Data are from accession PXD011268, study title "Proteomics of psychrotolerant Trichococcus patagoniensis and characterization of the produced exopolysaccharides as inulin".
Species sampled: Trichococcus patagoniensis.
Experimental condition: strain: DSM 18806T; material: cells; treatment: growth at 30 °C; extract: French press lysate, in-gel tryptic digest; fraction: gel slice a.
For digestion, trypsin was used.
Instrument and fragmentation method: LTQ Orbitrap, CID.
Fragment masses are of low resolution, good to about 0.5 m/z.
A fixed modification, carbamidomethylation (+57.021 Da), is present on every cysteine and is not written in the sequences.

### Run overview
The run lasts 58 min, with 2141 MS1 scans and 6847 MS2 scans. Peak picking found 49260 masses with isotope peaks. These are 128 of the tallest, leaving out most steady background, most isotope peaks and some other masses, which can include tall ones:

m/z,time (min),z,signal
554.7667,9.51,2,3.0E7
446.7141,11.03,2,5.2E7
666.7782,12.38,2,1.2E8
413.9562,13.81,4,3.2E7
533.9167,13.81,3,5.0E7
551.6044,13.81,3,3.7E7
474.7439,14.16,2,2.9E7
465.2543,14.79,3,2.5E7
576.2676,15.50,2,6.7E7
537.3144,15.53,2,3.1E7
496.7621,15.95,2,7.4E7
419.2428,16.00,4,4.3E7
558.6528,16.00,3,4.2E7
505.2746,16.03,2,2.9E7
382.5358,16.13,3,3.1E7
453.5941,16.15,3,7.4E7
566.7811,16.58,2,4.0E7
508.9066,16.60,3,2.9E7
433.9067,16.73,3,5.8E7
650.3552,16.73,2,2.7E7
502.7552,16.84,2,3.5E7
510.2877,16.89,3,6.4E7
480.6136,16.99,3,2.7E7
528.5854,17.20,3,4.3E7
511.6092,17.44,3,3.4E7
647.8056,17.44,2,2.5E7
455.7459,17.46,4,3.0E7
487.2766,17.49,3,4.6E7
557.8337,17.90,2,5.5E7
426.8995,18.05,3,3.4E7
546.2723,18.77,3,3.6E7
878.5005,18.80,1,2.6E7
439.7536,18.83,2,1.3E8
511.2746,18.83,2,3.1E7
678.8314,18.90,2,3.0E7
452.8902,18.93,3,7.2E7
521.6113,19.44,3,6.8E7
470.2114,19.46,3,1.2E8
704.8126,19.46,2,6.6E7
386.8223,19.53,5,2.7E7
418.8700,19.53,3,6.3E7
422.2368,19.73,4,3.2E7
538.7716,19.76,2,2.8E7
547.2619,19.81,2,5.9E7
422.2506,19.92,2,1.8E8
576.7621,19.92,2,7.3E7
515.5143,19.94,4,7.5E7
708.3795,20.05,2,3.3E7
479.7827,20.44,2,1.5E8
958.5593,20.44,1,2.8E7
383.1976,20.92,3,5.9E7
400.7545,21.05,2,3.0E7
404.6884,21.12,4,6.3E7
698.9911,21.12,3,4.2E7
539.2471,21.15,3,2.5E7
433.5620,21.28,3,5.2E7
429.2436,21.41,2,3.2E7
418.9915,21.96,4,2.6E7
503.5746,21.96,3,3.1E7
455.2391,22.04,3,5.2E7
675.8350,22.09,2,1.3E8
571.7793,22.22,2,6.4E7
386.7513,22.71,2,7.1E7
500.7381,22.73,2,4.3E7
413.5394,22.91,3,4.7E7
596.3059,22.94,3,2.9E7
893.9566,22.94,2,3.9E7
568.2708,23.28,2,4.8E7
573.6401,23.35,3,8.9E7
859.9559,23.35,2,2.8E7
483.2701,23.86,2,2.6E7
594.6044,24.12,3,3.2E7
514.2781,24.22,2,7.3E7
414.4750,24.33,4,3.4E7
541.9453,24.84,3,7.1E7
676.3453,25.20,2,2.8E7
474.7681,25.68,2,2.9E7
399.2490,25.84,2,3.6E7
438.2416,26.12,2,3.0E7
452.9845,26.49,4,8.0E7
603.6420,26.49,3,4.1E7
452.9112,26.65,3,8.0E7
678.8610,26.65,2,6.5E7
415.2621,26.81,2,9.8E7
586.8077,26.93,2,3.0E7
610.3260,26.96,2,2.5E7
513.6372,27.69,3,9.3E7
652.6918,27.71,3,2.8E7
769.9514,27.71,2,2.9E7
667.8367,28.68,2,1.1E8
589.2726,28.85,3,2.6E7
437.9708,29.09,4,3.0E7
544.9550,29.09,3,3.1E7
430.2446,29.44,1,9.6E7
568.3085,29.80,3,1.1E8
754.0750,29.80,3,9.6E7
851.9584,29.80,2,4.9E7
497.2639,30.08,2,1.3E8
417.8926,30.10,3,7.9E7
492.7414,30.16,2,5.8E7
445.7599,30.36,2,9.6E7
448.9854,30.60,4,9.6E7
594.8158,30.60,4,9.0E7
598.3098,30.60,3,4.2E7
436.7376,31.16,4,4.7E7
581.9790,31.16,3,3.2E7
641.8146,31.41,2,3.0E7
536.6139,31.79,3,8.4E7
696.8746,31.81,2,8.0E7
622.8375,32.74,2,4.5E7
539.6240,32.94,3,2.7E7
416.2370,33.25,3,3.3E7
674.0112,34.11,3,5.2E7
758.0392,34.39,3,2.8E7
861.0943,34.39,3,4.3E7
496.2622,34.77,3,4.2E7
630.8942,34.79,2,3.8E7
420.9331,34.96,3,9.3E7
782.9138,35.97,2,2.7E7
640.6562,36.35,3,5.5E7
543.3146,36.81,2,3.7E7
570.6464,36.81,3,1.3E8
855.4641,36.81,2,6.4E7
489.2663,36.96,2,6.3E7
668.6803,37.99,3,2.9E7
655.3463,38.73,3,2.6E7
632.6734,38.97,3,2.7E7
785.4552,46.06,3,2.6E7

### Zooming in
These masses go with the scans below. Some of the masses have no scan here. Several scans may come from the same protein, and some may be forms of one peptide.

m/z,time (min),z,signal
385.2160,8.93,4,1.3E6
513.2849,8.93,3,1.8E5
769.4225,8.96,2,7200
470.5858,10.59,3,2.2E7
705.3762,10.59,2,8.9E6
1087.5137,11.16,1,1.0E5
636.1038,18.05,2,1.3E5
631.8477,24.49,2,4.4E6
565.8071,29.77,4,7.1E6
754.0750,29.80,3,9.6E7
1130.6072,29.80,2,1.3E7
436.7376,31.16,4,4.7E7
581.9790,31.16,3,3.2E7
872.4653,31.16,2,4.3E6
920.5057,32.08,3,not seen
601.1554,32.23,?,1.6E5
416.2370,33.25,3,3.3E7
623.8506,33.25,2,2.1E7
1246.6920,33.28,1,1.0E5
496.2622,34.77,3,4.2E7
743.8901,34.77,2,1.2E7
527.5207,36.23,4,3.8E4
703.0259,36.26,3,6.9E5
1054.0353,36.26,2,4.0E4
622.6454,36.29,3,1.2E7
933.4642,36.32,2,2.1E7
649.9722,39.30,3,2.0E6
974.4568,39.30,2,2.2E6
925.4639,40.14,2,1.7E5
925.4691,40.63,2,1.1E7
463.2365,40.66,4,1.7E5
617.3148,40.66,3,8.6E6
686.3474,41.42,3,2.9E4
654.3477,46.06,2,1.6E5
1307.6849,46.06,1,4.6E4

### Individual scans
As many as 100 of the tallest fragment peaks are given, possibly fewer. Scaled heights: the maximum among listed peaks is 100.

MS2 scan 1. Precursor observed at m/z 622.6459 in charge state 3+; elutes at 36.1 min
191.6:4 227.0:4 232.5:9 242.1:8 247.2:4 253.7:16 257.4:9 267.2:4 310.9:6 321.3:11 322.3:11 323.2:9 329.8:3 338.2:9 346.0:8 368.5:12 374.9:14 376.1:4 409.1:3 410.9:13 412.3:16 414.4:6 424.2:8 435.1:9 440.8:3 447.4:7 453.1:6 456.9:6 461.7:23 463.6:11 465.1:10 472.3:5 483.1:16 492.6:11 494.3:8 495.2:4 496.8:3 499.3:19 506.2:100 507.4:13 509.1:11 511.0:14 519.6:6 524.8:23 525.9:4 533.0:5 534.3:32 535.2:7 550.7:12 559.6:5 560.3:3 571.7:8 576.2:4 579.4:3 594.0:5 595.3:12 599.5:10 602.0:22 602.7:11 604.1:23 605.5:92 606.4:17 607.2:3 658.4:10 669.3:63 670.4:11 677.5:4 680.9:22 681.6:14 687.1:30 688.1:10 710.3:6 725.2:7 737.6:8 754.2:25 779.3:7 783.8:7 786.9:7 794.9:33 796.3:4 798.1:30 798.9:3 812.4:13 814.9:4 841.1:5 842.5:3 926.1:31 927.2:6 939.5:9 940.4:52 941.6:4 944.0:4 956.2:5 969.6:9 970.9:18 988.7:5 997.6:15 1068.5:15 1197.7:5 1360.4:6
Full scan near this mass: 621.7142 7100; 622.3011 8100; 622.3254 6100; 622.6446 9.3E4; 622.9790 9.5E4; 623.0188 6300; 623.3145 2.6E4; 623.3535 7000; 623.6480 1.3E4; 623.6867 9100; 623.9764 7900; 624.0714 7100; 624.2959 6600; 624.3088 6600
Candidates:
1) M(+15.99)LIAELPGVGAEYPM(+15.99)SR: 0.99
Assignments:
409.1	y(3)
506.2	y(4)
253.7	y(4)++
669.3	y(5)
798.1	y(6)
435.1	y(7)++
926.1	y(8)
463.6	y(8)++
687.1	b(6)
940.4	b(9)
499.3	b(10)++
1068.5	b(11)
1197.7	b(12)
599.5	b(12)++
680.9	b(13)++
412.3	b(8)-H2O++
461.7	b(9)-H2O++
670.4	y(5) M+1
688.1	b(6) M+1
927.2	y(8) M+1
941.6	b(9) M+1

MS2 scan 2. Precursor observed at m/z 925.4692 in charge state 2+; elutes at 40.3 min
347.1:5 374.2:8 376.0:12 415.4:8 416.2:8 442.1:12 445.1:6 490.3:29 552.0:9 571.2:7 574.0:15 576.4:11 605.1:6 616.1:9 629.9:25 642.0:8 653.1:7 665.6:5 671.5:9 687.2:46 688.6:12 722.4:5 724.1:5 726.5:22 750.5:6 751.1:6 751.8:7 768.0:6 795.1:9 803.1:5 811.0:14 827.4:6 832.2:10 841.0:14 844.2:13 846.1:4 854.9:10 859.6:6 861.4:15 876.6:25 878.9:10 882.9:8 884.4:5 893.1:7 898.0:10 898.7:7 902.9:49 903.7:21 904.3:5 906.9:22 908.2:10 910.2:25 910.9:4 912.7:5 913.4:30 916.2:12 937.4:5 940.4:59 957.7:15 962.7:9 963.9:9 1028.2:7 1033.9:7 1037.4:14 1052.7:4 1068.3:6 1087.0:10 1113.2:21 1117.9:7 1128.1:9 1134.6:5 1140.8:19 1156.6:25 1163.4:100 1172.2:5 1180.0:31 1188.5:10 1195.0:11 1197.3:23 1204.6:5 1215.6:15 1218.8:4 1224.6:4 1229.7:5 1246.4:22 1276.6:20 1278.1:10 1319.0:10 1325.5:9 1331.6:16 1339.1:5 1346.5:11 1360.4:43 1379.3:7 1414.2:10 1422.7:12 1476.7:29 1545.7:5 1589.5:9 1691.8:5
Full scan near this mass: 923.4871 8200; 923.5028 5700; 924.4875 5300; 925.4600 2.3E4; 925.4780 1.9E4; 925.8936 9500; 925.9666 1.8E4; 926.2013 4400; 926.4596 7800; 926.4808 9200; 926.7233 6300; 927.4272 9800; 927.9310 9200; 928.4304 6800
Against scan 1, this peptide measures about 15.99 Da lighter. The peaks in common include that scan's b(6), b(9), b(11) and b(12). Moved by the same mass: scan 1's y(4) to 490.3, y(5) to 653.1, y(8) to 910.2.
Candidates:
1) M(+15.99)LIAELPGVGAEYPMSR: 0.99
Assignments:
490.3	y(4)
653.1	y(5)
910.2	y(8)
1163.4	y(11)
1276.6	y(12)
1476.7	y(14)
1589.5	y(15)
374.2	b(3)
445.1	b(4)
574.0	b(5)
687.2	b(6)
940.4	b(9)
1068.3	b(11)
1197.3	b(12)
1360.4	b(13)
376.0	y(3)-NH3
916.2	precursor-H2O++

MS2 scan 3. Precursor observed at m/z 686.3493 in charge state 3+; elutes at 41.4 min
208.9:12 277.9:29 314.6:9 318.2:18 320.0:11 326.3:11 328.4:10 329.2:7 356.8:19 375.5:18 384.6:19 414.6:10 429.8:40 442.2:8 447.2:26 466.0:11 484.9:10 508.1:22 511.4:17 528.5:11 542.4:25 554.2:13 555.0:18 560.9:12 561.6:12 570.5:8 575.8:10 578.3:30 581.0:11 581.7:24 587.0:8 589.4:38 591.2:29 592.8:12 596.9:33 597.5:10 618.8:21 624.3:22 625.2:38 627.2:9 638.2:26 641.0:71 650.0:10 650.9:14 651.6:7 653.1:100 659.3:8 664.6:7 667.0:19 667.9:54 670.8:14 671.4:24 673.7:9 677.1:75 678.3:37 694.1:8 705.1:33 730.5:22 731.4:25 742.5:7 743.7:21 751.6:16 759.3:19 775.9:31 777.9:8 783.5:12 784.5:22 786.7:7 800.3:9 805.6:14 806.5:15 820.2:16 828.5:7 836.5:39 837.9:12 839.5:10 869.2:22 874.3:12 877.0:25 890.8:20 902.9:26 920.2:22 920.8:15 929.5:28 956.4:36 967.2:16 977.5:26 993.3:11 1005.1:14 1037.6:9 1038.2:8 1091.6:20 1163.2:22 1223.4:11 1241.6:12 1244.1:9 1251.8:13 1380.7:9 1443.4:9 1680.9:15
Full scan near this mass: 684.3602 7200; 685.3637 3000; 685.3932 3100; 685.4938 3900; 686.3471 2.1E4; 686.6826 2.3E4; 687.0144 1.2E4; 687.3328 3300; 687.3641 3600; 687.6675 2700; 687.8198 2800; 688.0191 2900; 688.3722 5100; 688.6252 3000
Candidates:
1) AKPEEIQQLEDVVMNDAK: 0.99
Assignments:
447.2	y(4)
677.1	y(6)
775.9	y(7)
751.6	y(13)++
929.5	y(16)++
993.3	y(17)++
555.0	b(5)
277.9	b(5)++
667.9	b(6)
641.0	b(11)++
1380.7	b(12)
805.6	b(14)++
956.4	b(17)++
759.3	y(7)-NH3
874.3	y(8)-NH3
742.5	y(13)-H2O++
650.0	b(6)-H2O
920.2	b(16)++ or y(16)-H2O++

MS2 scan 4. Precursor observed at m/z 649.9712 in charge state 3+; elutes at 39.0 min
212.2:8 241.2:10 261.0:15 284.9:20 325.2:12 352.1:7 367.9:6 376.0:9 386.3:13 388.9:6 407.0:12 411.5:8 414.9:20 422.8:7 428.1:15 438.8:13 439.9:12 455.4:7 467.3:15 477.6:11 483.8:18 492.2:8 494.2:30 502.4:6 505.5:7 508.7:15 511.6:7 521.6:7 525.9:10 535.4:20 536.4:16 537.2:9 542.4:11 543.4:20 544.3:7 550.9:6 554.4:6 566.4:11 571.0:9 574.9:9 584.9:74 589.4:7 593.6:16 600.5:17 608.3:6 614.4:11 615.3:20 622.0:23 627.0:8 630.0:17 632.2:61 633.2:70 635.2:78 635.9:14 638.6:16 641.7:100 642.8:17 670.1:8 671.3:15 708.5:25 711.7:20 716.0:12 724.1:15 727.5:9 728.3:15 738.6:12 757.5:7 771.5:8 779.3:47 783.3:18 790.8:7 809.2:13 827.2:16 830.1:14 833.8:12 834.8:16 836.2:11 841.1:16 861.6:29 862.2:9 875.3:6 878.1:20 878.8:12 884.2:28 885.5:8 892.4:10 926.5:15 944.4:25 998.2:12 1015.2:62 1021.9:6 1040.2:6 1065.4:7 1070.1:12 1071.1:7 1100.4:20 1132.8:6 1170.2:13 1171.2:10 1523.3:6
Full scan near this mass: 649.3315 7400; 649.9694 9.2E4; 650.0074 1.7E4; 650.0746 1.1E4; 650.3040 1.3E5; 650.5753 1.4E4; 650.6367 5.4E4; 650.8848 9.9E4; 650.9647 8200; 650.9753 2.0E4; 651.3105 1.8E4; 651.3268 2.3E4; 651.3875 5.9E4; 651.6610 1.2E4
Candidates:
1) AGAPADCIQWVEGVSMEK: 0.99
Assignments:
407.0	y(3)
494.2	y(4)
779.3	y(7)
878.1	y(8)
790.8	y(13)++
367.9	b(5)
884.2	b(9)
584.9	b(11)++
771.5	b(15)++
388.9	y(3)-H2O
892.4	b(17)-H2O++

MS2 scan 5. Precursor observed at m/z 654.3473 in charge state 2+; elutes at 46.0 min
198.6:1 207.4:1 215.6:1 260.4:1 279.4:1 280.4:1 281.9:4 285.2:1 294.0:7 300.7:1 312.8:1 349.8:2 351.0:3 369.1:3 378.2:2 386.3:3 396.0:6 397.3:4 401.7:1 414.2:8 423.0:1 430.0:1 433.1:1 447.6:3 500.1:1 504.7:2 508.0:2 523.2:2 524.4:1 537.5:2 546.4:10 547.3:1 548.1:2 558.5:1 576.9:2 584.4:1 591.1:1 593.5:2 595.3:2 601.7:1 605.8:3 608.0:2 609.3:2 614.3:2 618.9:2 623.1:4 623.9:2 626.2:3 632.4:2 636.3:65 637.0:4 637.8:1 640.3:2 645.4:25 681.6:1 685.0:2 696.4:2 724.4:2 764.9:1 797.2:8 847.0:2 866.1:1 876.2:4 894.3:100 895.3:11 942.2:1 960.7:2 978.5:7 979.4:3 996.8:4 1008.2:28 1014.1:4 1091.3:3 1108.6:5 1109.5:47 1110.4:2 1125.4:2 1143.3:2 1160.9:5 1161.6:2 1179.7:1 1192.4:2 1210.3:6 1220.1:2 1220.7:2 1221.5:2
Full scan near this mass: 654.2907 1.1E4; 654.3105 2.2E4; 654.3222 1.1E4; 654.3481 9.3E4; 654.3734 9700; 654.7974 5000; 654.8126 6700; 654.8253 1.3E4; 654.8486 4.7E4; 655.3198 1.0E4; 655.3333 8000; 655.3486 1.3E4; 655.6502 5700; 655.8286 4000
Candidates:
1) PTTNPTSTTIFK: 0.99
Assignments:
294.0	y(2)
797.2	y(7)
894.3	y(8)
447.6	y(8)++
1008.2	y(9)
504.7	y(9)++
1109.5	y(10)
1210.3	y(11)
605.8	y(11)++
414.2	b(4)
1014.1	b(10)
876.2	y(8)-H2O
1091.3	y(10)-H2O
546.4	y(10)-H2O++
281.9	b(3)-H2O
396.0	b(4)-H2O
645.4	precursor-H2O++
895.3	y(8) M+1
1110.4	y(10) M+1

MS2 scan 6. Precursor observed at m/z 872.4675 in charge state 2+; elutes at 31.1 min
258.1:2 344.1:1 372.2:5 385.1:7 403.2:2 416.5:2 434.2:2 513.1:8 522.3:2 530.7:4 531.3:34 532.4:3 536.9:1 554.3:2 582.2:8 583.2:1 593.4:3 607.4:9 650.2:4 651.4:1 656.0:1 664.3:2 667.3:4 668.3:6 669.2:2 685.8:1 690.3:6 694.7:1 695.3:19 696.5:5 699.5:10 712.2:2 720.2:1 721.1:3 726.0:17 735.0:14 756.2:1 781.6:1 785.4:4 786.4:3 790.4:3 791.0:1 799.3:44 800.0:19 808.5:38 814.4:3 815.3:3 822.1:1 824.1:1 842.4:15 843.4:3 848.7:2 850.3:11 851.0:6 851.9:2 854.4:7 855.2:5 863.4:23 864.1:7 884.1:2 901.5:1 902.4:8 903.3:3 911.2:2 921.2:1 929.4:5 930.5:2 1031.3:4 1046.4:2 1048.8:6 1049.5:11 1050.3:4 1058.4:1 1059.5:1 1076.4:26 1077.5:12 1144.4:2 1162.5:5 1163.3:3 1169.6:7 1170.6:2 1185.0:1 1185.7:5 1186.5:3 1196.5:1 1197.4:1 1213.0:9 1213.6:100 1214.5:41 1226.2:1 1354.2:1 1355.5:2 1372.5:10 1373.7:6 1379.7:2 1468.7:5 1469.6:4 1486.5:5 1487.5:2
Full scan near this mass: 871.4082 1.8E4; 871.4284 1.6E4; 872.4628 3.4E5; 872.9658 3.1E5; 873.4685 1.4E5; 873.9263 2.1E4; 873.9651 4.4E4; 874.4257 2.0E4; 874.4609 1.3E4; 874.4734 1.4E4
Candidates:
1) TRNPIIFSFHPSAEK: 0.99
Assignments:
531.3	y(5)
668.3	y(6)
815.3	y(7)
902.4	y(8)
1049.5	y(9)
1162.5	y(10)
1372.5	y(12)
372.2	b(3)
582.2	b(5)
695.3	b(6)
842.4	b(7)
929.4	b(8)
1076.4	b(9)
1213.6	b(10)
607.4	b(10)++
699.5	b(12)++
799.3	b(14)++
513.1	y(5)-H2O
650.2	y(6)-H2O
1031.3	y(9)-H2O
1379.7	b(12)-H2O
726.0	b(13)-H2O++
667.3	a(6)
814.4	a(7)
1185.7	a(10)
735.0	b(13)++ or y(13)-H2O++
863.4	precursor-H2O++
532.4	y(5) M+1
583.2	b(5) M+1
651.4	y(6)-H2O M+1
669.2	y(6) M+1
843.4	b(7) M+1
903.3	y(8) M+1
930.5	b(8) M+1
1050.3	y(9) M+1
1077.5	b(9) M+1
1163.3	y(10) M+1
1214.5	b(10) M+1
1373.7	y(12) M+1

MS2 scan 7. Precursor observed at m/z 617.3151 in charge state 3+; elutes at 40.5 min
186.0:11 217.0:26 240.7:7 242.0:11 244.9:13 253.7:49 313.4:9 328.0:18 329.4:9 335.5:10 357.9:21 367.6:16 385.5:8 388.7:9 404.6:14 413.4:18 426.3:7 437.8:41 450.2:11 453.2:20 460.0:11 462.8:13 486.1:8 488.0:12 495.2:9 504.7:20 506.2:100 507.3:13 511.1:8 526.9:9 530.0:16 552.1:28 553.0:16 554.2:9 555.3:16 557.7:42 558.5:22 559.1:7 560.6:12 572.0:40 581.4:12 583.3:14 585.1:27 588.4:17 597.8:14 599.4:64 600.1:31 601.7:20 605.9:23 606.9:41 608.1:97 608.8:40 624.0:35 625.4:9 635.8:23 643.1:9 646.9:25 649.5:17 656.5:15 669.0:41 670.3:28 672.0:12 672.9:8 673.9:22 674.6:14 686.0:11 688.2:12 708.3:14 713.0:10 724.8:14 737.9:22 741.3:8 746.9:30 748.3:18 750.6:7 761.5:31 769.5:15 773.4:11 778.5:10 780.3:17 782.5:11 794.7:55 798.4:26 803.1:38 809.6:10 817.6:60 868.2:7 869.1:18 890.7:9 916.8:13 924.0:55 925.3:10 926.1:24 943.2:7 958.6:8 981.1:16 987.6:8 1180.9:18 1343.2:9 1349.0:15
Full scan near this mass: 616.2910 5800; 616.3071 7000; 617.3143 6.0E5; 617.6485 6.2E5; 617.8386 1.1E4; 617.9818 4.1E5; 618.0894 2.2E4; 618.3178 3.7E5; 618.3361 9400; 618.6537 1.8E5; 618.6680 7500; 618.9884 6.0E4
Against scan 1, the neutral mass is about 15.99 Da lighter. Recurring here: scan 1's y(4), y(4)++, y(5) and y(8).
Candidates:
1) MLIAELPGVGAEYPM(+15.99)SR: 0.99
Assignments:
506.2	y(4)
253.7	y(4)++
669.0	y(5)
869.1	y(7)
926.1	y(8)
646.9	y(12)++
746.9	y(14)++
803.1	y(15)++
244.9	b(2)
357.9	b(3)
462.8	b(9)++
794.7	b(15)++
488.0	y(4)-H2O
507.3	y(4) M+1

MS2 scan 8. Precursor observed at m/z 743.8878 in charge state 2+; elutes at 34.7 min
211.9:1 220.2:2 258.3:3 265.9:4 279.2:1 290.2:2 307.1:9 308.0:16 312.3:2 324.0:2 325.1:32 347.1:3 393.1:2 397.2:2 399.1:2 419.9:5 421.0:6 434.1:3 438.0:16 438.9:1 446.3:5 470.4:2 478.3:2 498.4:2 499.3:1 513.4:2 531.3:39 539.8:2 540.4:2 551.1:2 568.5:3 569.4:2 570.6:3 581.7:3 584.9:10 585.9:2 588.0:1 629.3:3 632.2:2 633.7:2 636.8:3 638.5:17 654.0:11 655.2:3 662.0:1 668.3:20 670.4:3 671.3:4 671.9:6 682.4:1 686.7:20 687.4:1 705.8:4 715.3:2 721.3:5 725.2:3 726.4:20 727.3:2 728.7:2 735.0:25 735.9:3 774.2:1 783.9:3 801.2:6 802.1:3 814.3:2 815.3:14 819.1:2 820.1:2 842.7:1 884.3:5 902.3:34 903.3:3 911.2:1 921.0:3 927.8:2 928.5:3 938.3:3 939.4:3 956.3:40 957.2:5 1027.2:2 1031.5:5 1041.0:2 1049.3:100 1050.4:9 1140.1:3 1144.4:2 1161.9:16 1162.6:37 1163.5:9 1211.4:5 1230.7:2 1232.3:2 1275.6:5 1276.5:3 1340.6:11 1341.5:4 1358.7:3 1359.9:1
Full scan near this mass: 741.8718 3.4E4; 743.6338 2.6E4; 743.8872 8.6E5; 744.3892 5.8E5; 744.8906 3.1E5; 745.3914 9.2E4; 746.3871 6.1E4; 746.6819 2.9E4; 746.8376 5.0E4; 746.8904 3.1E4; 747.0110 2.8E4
Compared with scan 6, the neutral mass is about 257.16 Da lighter. The peaks in common include scan 6's y(5), y(6), y(7), y(8), y(9) and y(10). Shifted by that mass: that scan's b(5) to 325.1 (b(3) here), b(6) to 438.0 (b(4) here), b(7) to 584.9 (b(5) here), b(10) to 956.3 (b(8) here).
Candidates:
1) NPIIFSFHPSAEK: 0.99
Assignments:
347.1	y(3)
434.1	y(4)
531.3	y(5)
668.3	y(6)
815.3	y(7)
902.3	y(8)
1049.3	y(9)
1162.6	y(10)
581.7	y(10)++
1275.6	y(11)
638.5	y(11)++
686.7	y(12)++
325.1	b(3)
438.0	b(4)
584.9	b(5)
956.3	b(8)
1211.4	b(11)
1340.6	b(12)
884.3	y(8)-H2O
1031.5	y(9)-H2O
1144.4	y(10)-H2O
307.1	b(3)-H2O
308.0	b(3)-NH3
421.0	b(4)-NH3
801.2	b(7)-H2O
938.3	b(8)-H2O
735.0	precursor-H2O++
438.9	b(4) M+1
585.9	b(5) M+1
903.3	y(8) M+1
957.2	b(8) M+1
1050.4	y(9) M+1
1163.5	y(10) M+1
1276.5	y(11) M+1
1341.5	b(12) M+1

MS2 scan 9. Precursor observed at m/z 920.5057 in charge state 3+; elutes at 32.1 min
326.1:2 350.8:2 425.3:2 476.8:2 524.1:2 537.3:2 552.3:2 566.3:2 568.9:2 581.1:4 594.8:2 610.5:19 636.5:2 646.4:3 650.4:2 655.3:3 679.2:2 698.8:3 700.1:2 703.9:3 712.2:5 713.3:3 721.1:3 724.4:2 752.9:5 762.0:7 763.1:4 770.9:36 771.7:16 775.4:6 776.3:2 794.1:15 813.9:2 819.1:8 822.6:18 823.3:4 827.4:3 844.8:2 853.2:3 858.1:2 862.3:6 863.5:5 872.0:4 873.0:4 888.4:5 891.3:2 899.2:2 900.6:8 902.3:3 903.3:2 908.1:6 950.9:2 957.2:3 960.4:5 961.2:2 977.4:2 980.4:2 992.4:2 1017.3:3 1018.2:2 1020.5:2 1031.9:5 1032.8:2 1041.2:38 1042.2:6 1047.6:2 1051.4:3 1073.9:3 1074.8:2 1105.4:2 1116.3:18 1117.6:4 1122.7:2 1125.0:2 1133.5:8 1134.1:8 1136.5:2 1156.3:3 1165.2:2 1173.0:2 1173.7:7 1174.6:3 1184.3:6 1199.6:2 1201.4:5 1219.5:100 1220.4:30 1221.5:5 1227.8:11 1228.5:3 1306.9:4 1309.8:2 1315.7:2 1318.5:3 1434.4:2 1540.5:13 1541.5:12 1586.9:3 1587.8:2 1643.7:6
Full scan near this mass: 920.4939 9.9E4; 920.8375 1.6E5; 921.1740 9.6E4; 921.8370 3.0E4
Candidates:
1) AAYSTGKPALGVGPGNVPAYIEKSANVK: 0.99
Assignments:
646.4	y(6)
775.4	y(7)
888.4	y(8)
1051.4	y(9)
1122.7	y(10)
1219.5	y(11)
610.5	y(11)++
1318.5	y(12)
1586.9	y(15)
794.1	y(15)++
1643.7	y(16)
822.6	y(16)++
900.6	y(18)++
992.4	y(20)++
1041.2	y(21)++
1134.1	y(23)++
1184.3	y(24)++
1227.8	y(25)++
679.2	b(7)
960.4	b(10)
1017.3	b(11)
1116.3	b(12)
1173.7	b(13)
1540.5	b(17)
770.9	b(17)++
819.1	y(25)+++ or b(18)++
961.2	b(10) M+1
1018.2	b(11) M+1
1174.6	b(13) M+1
1220.4	y(11) M+1
1541.5	b(17) M+1
1587.8	y(15) M+1

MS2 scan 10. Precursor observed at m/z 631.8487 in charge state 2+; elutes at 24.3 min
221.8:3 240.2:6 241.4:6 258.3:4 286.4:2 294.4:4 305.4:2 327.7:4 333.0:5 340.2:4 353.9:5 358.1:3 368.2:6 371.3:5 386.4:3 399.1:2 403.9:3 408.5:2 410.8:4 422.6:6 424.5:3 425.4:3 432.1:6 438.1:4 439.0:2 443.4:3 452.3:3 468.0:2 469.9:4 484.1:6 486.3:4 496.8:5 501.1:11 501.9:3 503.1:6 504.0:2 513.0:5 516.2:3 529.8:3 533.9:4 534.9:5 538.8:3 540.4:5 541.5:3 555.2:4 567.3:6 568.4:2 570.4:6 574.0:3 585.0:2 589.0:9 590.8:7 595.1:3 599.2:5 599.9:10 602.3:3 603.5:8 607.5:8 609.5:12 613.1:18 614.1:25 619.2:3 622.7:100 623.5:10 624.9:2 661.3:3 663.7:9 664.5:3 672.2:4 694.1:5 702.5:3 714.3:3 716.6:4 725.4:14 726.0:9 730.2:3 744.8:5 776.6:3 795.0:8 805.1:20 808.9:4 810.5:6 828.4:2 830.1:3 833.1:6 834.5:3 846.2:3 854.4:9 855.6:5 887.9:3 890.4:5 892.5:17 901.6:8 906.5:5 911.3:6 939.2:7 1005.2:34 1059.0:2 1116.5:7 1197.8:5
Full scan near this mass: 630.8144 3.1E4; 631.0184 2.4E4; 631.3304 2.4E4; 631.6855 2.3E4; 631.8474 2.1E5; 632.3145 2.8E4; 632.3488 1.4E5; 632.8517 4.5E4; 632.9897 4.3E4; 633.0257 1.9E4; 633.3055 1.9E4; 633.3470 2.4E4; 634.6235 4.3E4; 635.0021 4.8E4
Candidates:
1) EKLSPVLAM(+15.99)MK: 0.50
2) EKLSPVLAMM(+15.99)K: 0.45
The doubt is over which residue is modified.
Assignments for the first candidate:
609.5	y(5)
805.1	y(7)
892.5	y(8)
1005.2	y(9)
555.2	b(5)
622.7	precursor-H2O++

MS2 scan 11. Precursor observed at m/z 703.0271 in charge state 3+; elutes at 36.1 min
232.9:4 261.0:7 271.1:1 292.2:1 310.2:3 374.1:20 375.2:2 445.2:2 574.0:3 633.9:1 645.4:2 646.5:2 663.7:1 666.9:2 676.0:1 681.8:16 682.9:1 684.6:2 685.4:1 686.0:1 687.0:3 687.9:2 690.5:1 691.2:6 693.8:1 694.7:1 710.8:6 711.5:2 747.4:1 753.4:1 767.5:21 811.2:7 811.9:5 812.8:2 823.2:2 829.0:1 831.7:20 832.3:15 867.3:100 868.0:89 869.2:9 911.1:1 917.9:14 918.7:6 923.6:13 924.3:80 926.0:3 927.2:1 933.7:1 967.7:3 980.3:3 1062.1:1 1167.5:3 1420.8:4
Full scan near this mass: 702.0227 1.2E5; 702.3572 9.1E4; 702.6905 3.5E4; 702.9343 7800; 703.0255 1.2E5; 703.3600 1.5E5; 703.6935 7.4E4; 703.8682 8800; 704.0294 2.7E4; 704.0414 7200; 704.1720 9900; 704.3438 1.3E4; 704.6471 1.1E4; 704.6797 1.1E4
Relative to scan 2, this peptide measures about 257.14 Da heavier. The peaks in common include that scan's b(3), b(4), b(5) and b(6). Shifted by that mass: that scan's y(8) to 1167.5 (y(10) here), y(11) to 1420.8 (y(13) here).
Candidates:
1) M(+15.99)LIAELPGVGAEYPMSREK: 0.99
Assignments:
1167.5	y(10)
1420.8	y(13)
710.8	y(13)++
767.5	y(14)++
831.7	y(15)++
867.3	y(16)++
924.3	y(17)++
980.3	y(18)++
261.0	b(2)
374.1	b(3)
445.2	b(4)
574.0	b(5)
687.0	b(6)
232.9	a(2)
375.2	b(3) M+1

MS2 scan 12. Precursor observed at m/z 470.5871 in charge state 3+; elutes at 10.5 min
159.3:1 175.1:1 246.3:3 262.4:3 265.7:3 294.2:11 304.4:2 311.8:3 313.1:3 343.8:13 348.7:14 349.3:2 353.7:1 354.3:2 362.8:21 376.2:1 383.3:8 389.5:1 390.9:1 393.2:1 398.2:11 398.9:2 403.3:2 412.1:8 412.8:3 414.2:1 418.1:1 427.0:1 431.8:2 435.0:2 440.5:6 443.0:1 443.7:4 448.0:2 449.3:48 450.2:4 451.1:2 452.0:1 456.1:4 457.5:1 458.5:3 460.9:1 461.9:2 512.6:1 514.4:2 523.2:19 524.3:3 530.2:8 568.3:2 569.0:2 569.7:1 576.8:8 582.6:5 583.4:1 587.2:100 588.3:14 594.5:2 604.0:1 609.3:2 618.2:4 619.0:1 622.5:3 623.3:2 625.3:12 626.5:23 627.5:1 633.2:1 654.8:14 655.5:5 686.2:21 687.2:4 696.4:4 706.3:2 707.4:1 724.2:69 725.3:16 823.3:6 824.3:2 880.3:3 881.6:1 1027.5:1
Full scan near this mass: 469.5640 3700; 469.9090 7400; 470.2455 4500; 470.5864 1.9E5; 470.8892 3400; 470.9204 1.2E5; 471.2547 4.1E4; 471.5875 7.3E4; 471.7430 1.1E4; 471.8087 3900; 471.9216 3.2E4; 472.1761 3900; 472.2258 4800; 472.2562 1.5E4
Candidates:
1) TGVRPNVVGM(+15.99)HAR: 0.99
Assignments:
383.3	y(3)
530.2	y(4)
265.7	y(4)++
587.2	y(5)
294.2	y(5)++
686.2	y(6)
343.8	y(6)++
576.8	y(10)++
626.5	y(11)++
654.8	y(12)++
625.3	b(6)
313.1	b(6)++
724.2	b(7)
362.8	b(7)++
823.3	b(8)
412.1	b(8)++
880.3	b(9)
582.6	b(11)++
618.2	b(12)++
706.3	b(7)-H2O
588.3	y(5) M+1
687.2	y(6) M+1
707.4	b(7)-H2O M+1
725.3	b(7) M+1
824.3	b(8) M+1

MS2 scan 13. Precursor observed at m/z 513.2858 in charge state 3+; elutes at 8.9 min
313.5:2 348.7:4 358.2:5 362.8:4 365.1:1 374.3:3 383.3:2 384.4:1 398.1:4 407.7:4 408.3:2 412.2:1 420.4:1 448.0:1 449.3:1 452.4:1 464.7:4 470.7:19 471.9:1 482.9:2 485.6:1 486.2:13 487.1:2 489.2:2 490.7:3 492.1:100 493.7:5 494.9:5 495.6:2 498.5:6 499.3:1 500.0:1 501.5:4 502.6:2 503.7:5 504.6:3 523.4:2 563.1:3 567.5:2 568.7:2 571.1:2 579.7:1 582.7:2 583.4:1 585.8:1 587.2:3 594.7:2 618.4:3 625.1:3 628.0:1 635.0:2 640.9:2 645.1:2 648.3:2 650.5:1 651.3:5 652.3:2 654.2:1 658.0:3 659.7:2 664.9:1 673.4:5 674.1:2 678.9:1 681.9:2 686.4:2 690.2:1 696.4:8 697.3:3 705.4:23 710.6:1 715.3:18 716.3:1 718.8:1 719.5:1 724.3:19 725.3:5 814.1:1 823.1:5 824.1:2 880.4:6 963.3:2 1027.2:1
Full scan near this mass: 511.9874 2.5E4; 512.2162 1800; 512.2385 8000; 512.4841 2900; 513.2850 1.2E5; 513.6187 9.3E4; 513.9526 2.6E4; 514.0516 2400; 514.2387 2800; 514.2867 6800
Compared with scan 12, the neutral mass is about 128.10 Da heavier. Recurring here: that scan's b(6), b(7), b(7)++ and b(9). Shifted by that mass, divided by the ion's charge: scan 12's y(5) to 715.3 (y(6) here), y(6)++ to 407.7 (y(7)++ here).
Candidates:
1) TGVRPNVVGM(+15.99)HARK: 0.99
Assignments:
715.3	y(6)
407.7	y(7)++
625.1	b(6)
724.3	b(7)
362.8	b(7)++
880.4	b(9)
716.3	y(6) M+1
725.3	b(7) M+1

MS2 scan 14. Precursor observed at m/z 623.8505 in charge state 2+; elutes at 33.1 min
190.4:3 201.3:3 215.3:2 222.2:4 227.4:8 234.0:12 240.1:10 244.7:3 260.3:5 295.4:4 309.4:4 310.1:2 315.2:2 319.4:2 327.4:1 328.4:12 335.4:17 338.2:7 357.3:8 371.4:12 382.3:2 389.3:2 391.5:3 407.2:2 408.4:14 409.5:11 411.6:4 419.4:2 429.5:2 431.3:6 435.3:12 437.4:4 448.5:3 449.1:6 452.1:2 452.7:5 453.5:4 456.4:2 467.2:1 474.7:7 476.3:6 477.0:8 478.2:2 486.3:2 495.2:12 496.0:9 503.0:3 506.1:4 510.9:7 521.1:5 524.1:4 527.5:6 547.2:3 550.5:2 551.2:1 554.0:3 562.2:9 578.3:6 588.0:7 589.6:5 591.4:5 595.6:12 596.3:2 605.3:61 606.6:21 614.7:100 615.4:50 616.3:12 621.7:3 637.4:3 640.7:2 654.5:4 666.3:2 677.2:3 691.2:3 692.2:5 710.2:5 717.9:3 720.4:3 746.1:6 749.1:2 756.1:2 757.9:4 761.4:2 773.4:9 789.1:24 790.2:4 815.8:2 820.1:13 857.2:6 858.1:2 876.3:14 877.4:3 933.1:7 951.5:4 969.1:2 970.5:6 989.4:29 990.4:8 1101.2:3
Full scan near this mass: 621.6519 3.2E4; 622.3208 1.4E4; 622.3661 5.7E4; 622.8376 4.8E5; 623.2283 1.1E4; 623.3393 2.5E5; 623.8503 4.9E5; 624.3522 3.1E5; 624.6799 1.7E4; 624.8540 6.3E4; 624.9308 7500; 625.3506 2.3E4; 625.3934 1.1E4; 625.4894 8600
Candidates:
1) EKLSPVLAMMK: 0.99
Assignments:
692.2	y(6)
789.1	y(7)
876.3	y(8)
989.4	y(9)
495.2	y(9)++
371.4	b(3)
654.5	b(6)
240.1	b(2)-H2O
951.5	b(9)-H2O
614.7	precursor-H2O++
790.2	y(7) M+1
877.4	y(8) M+1
990.4	y(9) M+1

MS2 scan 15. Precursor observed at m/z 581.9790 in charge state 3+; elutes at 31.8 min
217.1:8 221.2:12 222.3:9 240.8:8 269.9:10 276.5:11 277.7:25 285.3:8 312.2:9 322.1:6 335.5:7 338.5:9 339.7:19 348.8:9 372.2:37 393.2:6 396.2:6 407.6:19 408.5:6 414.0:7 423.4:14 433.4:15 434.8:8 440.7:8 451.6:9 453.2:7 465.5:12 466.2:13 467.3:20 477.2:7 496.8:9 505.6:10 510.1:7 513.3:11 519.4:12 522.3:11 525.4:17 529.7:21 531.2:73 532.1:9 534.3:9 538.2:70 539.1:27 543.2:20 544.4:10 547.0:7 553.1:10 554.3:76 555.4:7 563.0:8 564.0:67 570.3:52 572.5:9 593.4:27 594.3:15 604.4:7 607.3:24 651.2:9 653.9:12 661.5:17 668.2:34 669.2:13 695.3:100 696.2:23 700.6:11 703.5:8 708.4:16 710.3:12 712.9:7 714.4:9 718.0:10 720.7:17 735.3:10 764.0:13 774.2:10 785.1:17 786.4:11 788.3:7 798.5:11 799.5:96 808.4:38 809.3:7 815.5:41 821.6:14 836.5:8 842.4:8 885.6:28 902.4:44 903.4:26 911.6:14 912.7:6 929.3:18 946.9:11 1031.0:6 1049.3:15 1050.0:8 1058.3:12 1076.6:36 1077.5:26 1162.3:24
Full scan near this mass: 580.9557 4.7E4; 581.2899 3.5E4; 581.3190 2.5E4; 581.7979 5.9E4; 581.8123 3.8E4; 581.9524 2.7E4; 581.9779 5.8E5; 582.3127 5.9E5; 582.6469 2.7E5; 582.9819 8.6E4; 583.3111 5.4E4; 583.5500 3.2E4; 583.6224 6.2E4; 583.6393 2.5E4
The same neutral mass as scan 6, at another charge. Recurring here: scan 6's b(7), b(9), b(10)++, b(14)++, y(5), y(6), y(7) and y(8).
Candidates:
1) TRNPIIFSFHPSAEK: 0.99
Assignments:
531.2	y(5)
668.2	y(6)
815.5	y(7)
902.4	y(8)
451.6	y(8)++
525.4	y(9)++
372.2	b(3)
695.3	b(6)
842.4	b(7)
1076.6	b(9)
607.3	b(10)++
799.5	b(14)++
651.2	y(6)-NH3
532.1	y(5) M+1
669.2	y(6) M+1
696.2	b(6) M+1
903.4	y(8) M+1
1077.5	b(9) M+1

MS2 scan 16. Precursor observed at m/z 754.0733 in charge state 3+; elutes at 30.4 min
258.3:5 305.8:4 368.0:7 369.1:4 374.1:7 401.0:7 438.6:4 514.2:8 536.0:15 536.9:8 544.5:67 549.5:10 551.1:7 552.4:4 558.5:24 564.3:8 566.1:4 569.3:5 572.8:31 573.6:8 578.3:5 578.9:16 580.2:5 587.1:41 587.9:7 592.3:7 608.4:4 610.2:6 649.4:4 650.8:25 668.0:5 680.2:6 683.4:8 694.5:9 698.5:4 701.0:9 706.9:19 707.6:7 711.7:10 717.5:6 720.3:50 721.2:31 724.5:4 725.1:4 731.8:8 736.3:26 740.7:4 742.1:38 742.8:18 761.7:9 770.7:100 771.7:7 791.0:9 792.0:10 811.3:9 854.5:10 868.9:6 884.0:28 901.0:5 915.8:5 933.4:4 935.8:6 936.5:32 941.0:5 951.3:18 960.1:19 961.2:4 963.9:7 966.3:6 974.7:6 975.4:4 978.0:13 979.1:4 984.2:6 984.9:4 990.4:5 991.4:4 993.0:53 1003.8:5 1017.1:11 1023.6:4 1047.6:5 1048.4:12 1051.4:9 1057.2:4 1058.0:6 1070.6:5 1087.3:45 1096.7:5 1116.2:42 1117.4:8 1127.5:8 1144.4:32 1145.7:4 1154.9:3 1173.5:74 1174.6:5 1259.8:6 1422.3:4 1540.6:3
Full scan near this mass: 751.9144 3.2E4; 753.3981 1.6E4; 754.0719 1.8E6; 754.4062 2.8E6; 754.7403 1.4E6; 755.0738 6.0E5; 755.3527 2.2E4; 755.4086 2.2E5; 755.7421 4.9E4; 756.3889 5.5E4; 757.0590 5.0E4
Compared with scan 9, this peptide measures about 499.30 Da lighter. The peaks in common include scan 9's b(10), b(11), b(12), b(13), b(17) and b(17)++. Moved by the same mass, divided by the ion's charge: scan 9's y(11) to 720.3 (y(6) here), y(15) to 1087.3 (y(10) here), y(15)++ to 544.5 (y(10)++ here), y(16) to 1144.4 (y(11) here), y(16)++ to 572.8 (y(11)++ here).
Candidates:
1) AAYSTGKPALGVGPGNVPAYIEK: 0.99
Assignments:
720.3	y(6)
933.4	y(8)
990.4	y(9)
1087.3	y(10)
544.5	y(10)++
1144.4	y(11)
572.8	y(11)++
650.8	y(13)++
742.8	y(15)++
791.0	y(16)++
884.0	y(18)++
978.0	y(20)++
551.1	b(6)
960.1	b(10)
1017.1	b(11)
1116.2	b(12)
558.5	b(12)++
1173.5	b(13)
587.1	b(13)++
1540.6	b(17)
770.7	b(17)++
936.5	b(20)++
993.0	b(21)++
549.5	b(12)-H2O++
761.7	b(17)-H2O++
1048.4	b(22)-H2O++
961.2	b(10) M+1
991.4	y(9) M+1
1174.6	b(13) M+1

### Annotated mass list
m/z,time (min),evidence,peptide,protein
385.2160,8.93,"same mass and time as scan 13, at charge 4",TGVRPNVVGM(+15.99)HARK,Aldehyde-alcohol dehydrogenase (A0A2T5I843)
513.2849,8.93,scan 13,TGVRPNVVGM(+15.99)HARK,Aldehyde-alcohol dehydrogenase (A0A2T5I843)
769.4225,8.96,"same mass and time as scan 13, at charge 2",TGVRPNVVGM(+15.99)HARK,Aldehyde-alcohol dehydrogenase (A0A2T5I843)
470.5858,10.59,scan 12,TGVRPNVVGM(+15.99)HAR,Aldehyde-alcohol dehydrogenase (A0A2T5I843)
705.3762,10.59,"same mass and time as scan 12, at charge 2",TGVRPNVVGM(+15.99)HAR,Aldehyde-alcohol dehydrogenase (A0A2T5I843)
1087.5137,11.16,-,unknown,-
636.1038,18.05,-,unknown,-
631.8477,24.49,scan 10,EKLSPVLAM(+15.99)MK (site uncertain),Aldehyde-alcohol dehydrogenase (A0A2T5I843)
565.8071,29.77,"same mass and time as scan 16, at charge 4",AAYSTGKPALGVGPGNVPAYIEK,Aldehyde-alcohol dehydrogenase (A0A2T5I843)
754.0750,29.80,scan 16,AAYSTGKPALGVGPGNVPAYIEK,Aldehyde-alcohol dehydrogenase (A0A2T5I843)
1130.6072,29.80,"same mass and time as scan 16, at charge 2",AAYSTGKPALGVGPGNVPAYIEK,Aldehyde-alcohol dehydrogenase (A0A2T5I843)
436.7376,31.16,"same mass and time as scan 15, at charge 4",TRNPIIFSFHPSAEK,Aldehyde-alcohol dehydrogenase (A0A2T5I843)
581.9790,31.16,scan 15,TRNPIIFSFHPSAEK,Aldehyde-alcohol dehydrogenase (A0A2T5I843)
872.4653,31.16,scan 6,TRNPIIFSFHPSAEK,Aldehyde-alcohol dehydrogenase (A0A2T5I843)
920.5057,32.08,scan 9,AAYSTGKPALGVGPGNVPAYIEKSANVK,Aldehyde-alcohol dehydrogenase (A0A2T5I843)
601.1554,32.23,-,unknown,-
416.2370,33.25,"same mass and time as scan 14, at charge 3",EKLSPVLAMMK,Aldehyde-alcohol dehydrogenase (A0A2T5I843)
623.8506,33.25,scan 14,EKLSPVLAMMK,Aldehyde-alcohol dehydrogenase (A0A2T5I843)
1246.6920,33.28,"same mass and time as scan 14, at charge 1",EKLSPVLAMMK,Aldehyde-alcohol dehydrogenase (A0A2T5I843)
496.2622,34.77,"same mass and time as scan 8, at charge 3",NPIIFSFHPSAEK,Aldehyde-alcohol dehydrogenase (A0A2T5I843)
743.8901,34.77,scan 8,NPIIFSFHPSAEK,Aldehyde-alcohol dehydrogenase (A0A2T5I843)
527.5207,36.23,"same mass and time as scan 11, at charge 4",M(+15.99)LIAELPGVGAEYPMSREK,Aldehyde-alcohol dehydrogenase (A0A2T5I843)
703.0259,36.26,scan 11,M(+15.99)LIAELPGVGAEYPMSREK,Aldehyde-alcohol dehydrogenase (A0A2T5I843)
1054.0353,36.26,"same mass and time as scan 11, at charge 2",M(+15.99)LIAELPGVGAEYPMSREK,Aldehyde-alcohol dehydrogenase (A0A2T5I843)
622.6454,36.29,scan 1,M(+15.99)LIAELPGVGAEYPM(+15.99)SR,Aldehyde-alcohol dehydrogenase (A0A2T5I843)
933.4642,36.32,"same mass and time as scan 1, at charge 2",M(+15.99)LIAELPGVGAEYPM(+15.99)SR,Aldehyde-alcohol dehydrogenase (A0A2T5I843)
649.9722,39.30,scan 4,AGAPADCIQWVEGVSMEK,Aldehyde-alcohol dehydrogenase (A0A2T5I843)
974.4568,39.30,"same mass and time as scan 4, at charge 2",AGAPADCIQWVEGVSMEK,Aldehyde-alcohol dehydrogenase (A0A2T5I843)
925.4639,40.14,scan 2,M(+15.99)LIAELPGVGAEYPMSR,Aldehyde-alcohol dehydrogenase (A0A2T5I843)
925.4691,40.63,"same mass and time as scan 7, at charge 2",MLIAELPGVGAEYPM(+15.99)SR,Aldehyde-alcohol dehydrogenase (A0A2T5I843)
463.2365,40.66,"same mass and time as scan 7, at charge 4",MLIAELPGVGAEYPM(+15.99)SR,Aldehyde-alcohol dehydrogenase (A0A2T5I843)
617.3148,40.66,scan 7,MLIAELPGVGAEYPM(+15.99)SR,Aldehyde-alcohol dehydrogenase (A0A2T5I843)
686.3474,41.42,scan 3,AKPEEIQQLEDVVMNDAK,Aldehyde-alcohol dehydrogenase (A0A2T5I843)
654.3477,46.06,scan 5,PTTNPTSTTIFK,Aldehyde-alcohol dehydrogenase (A0A2T5I843)
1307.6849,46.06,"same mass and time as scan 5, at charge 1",PTTNPTSTTIFK,Aldehyde-alcohol dehydrogenase (A0A2T5I843)

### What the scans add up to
- Scans 1, 2, 3, 4, 5, 6, 7, 8, 9, 10, 11, 12, 13, 14, 15 and 16: 12 peptides of Aldehyde-alcohol dehydrogenase (C8U37_1337, A0A2T5I843). These scans cover residues 124-135, 142-156, 172-189, 213-240, 286-317 and 332-359 of its 867 residues.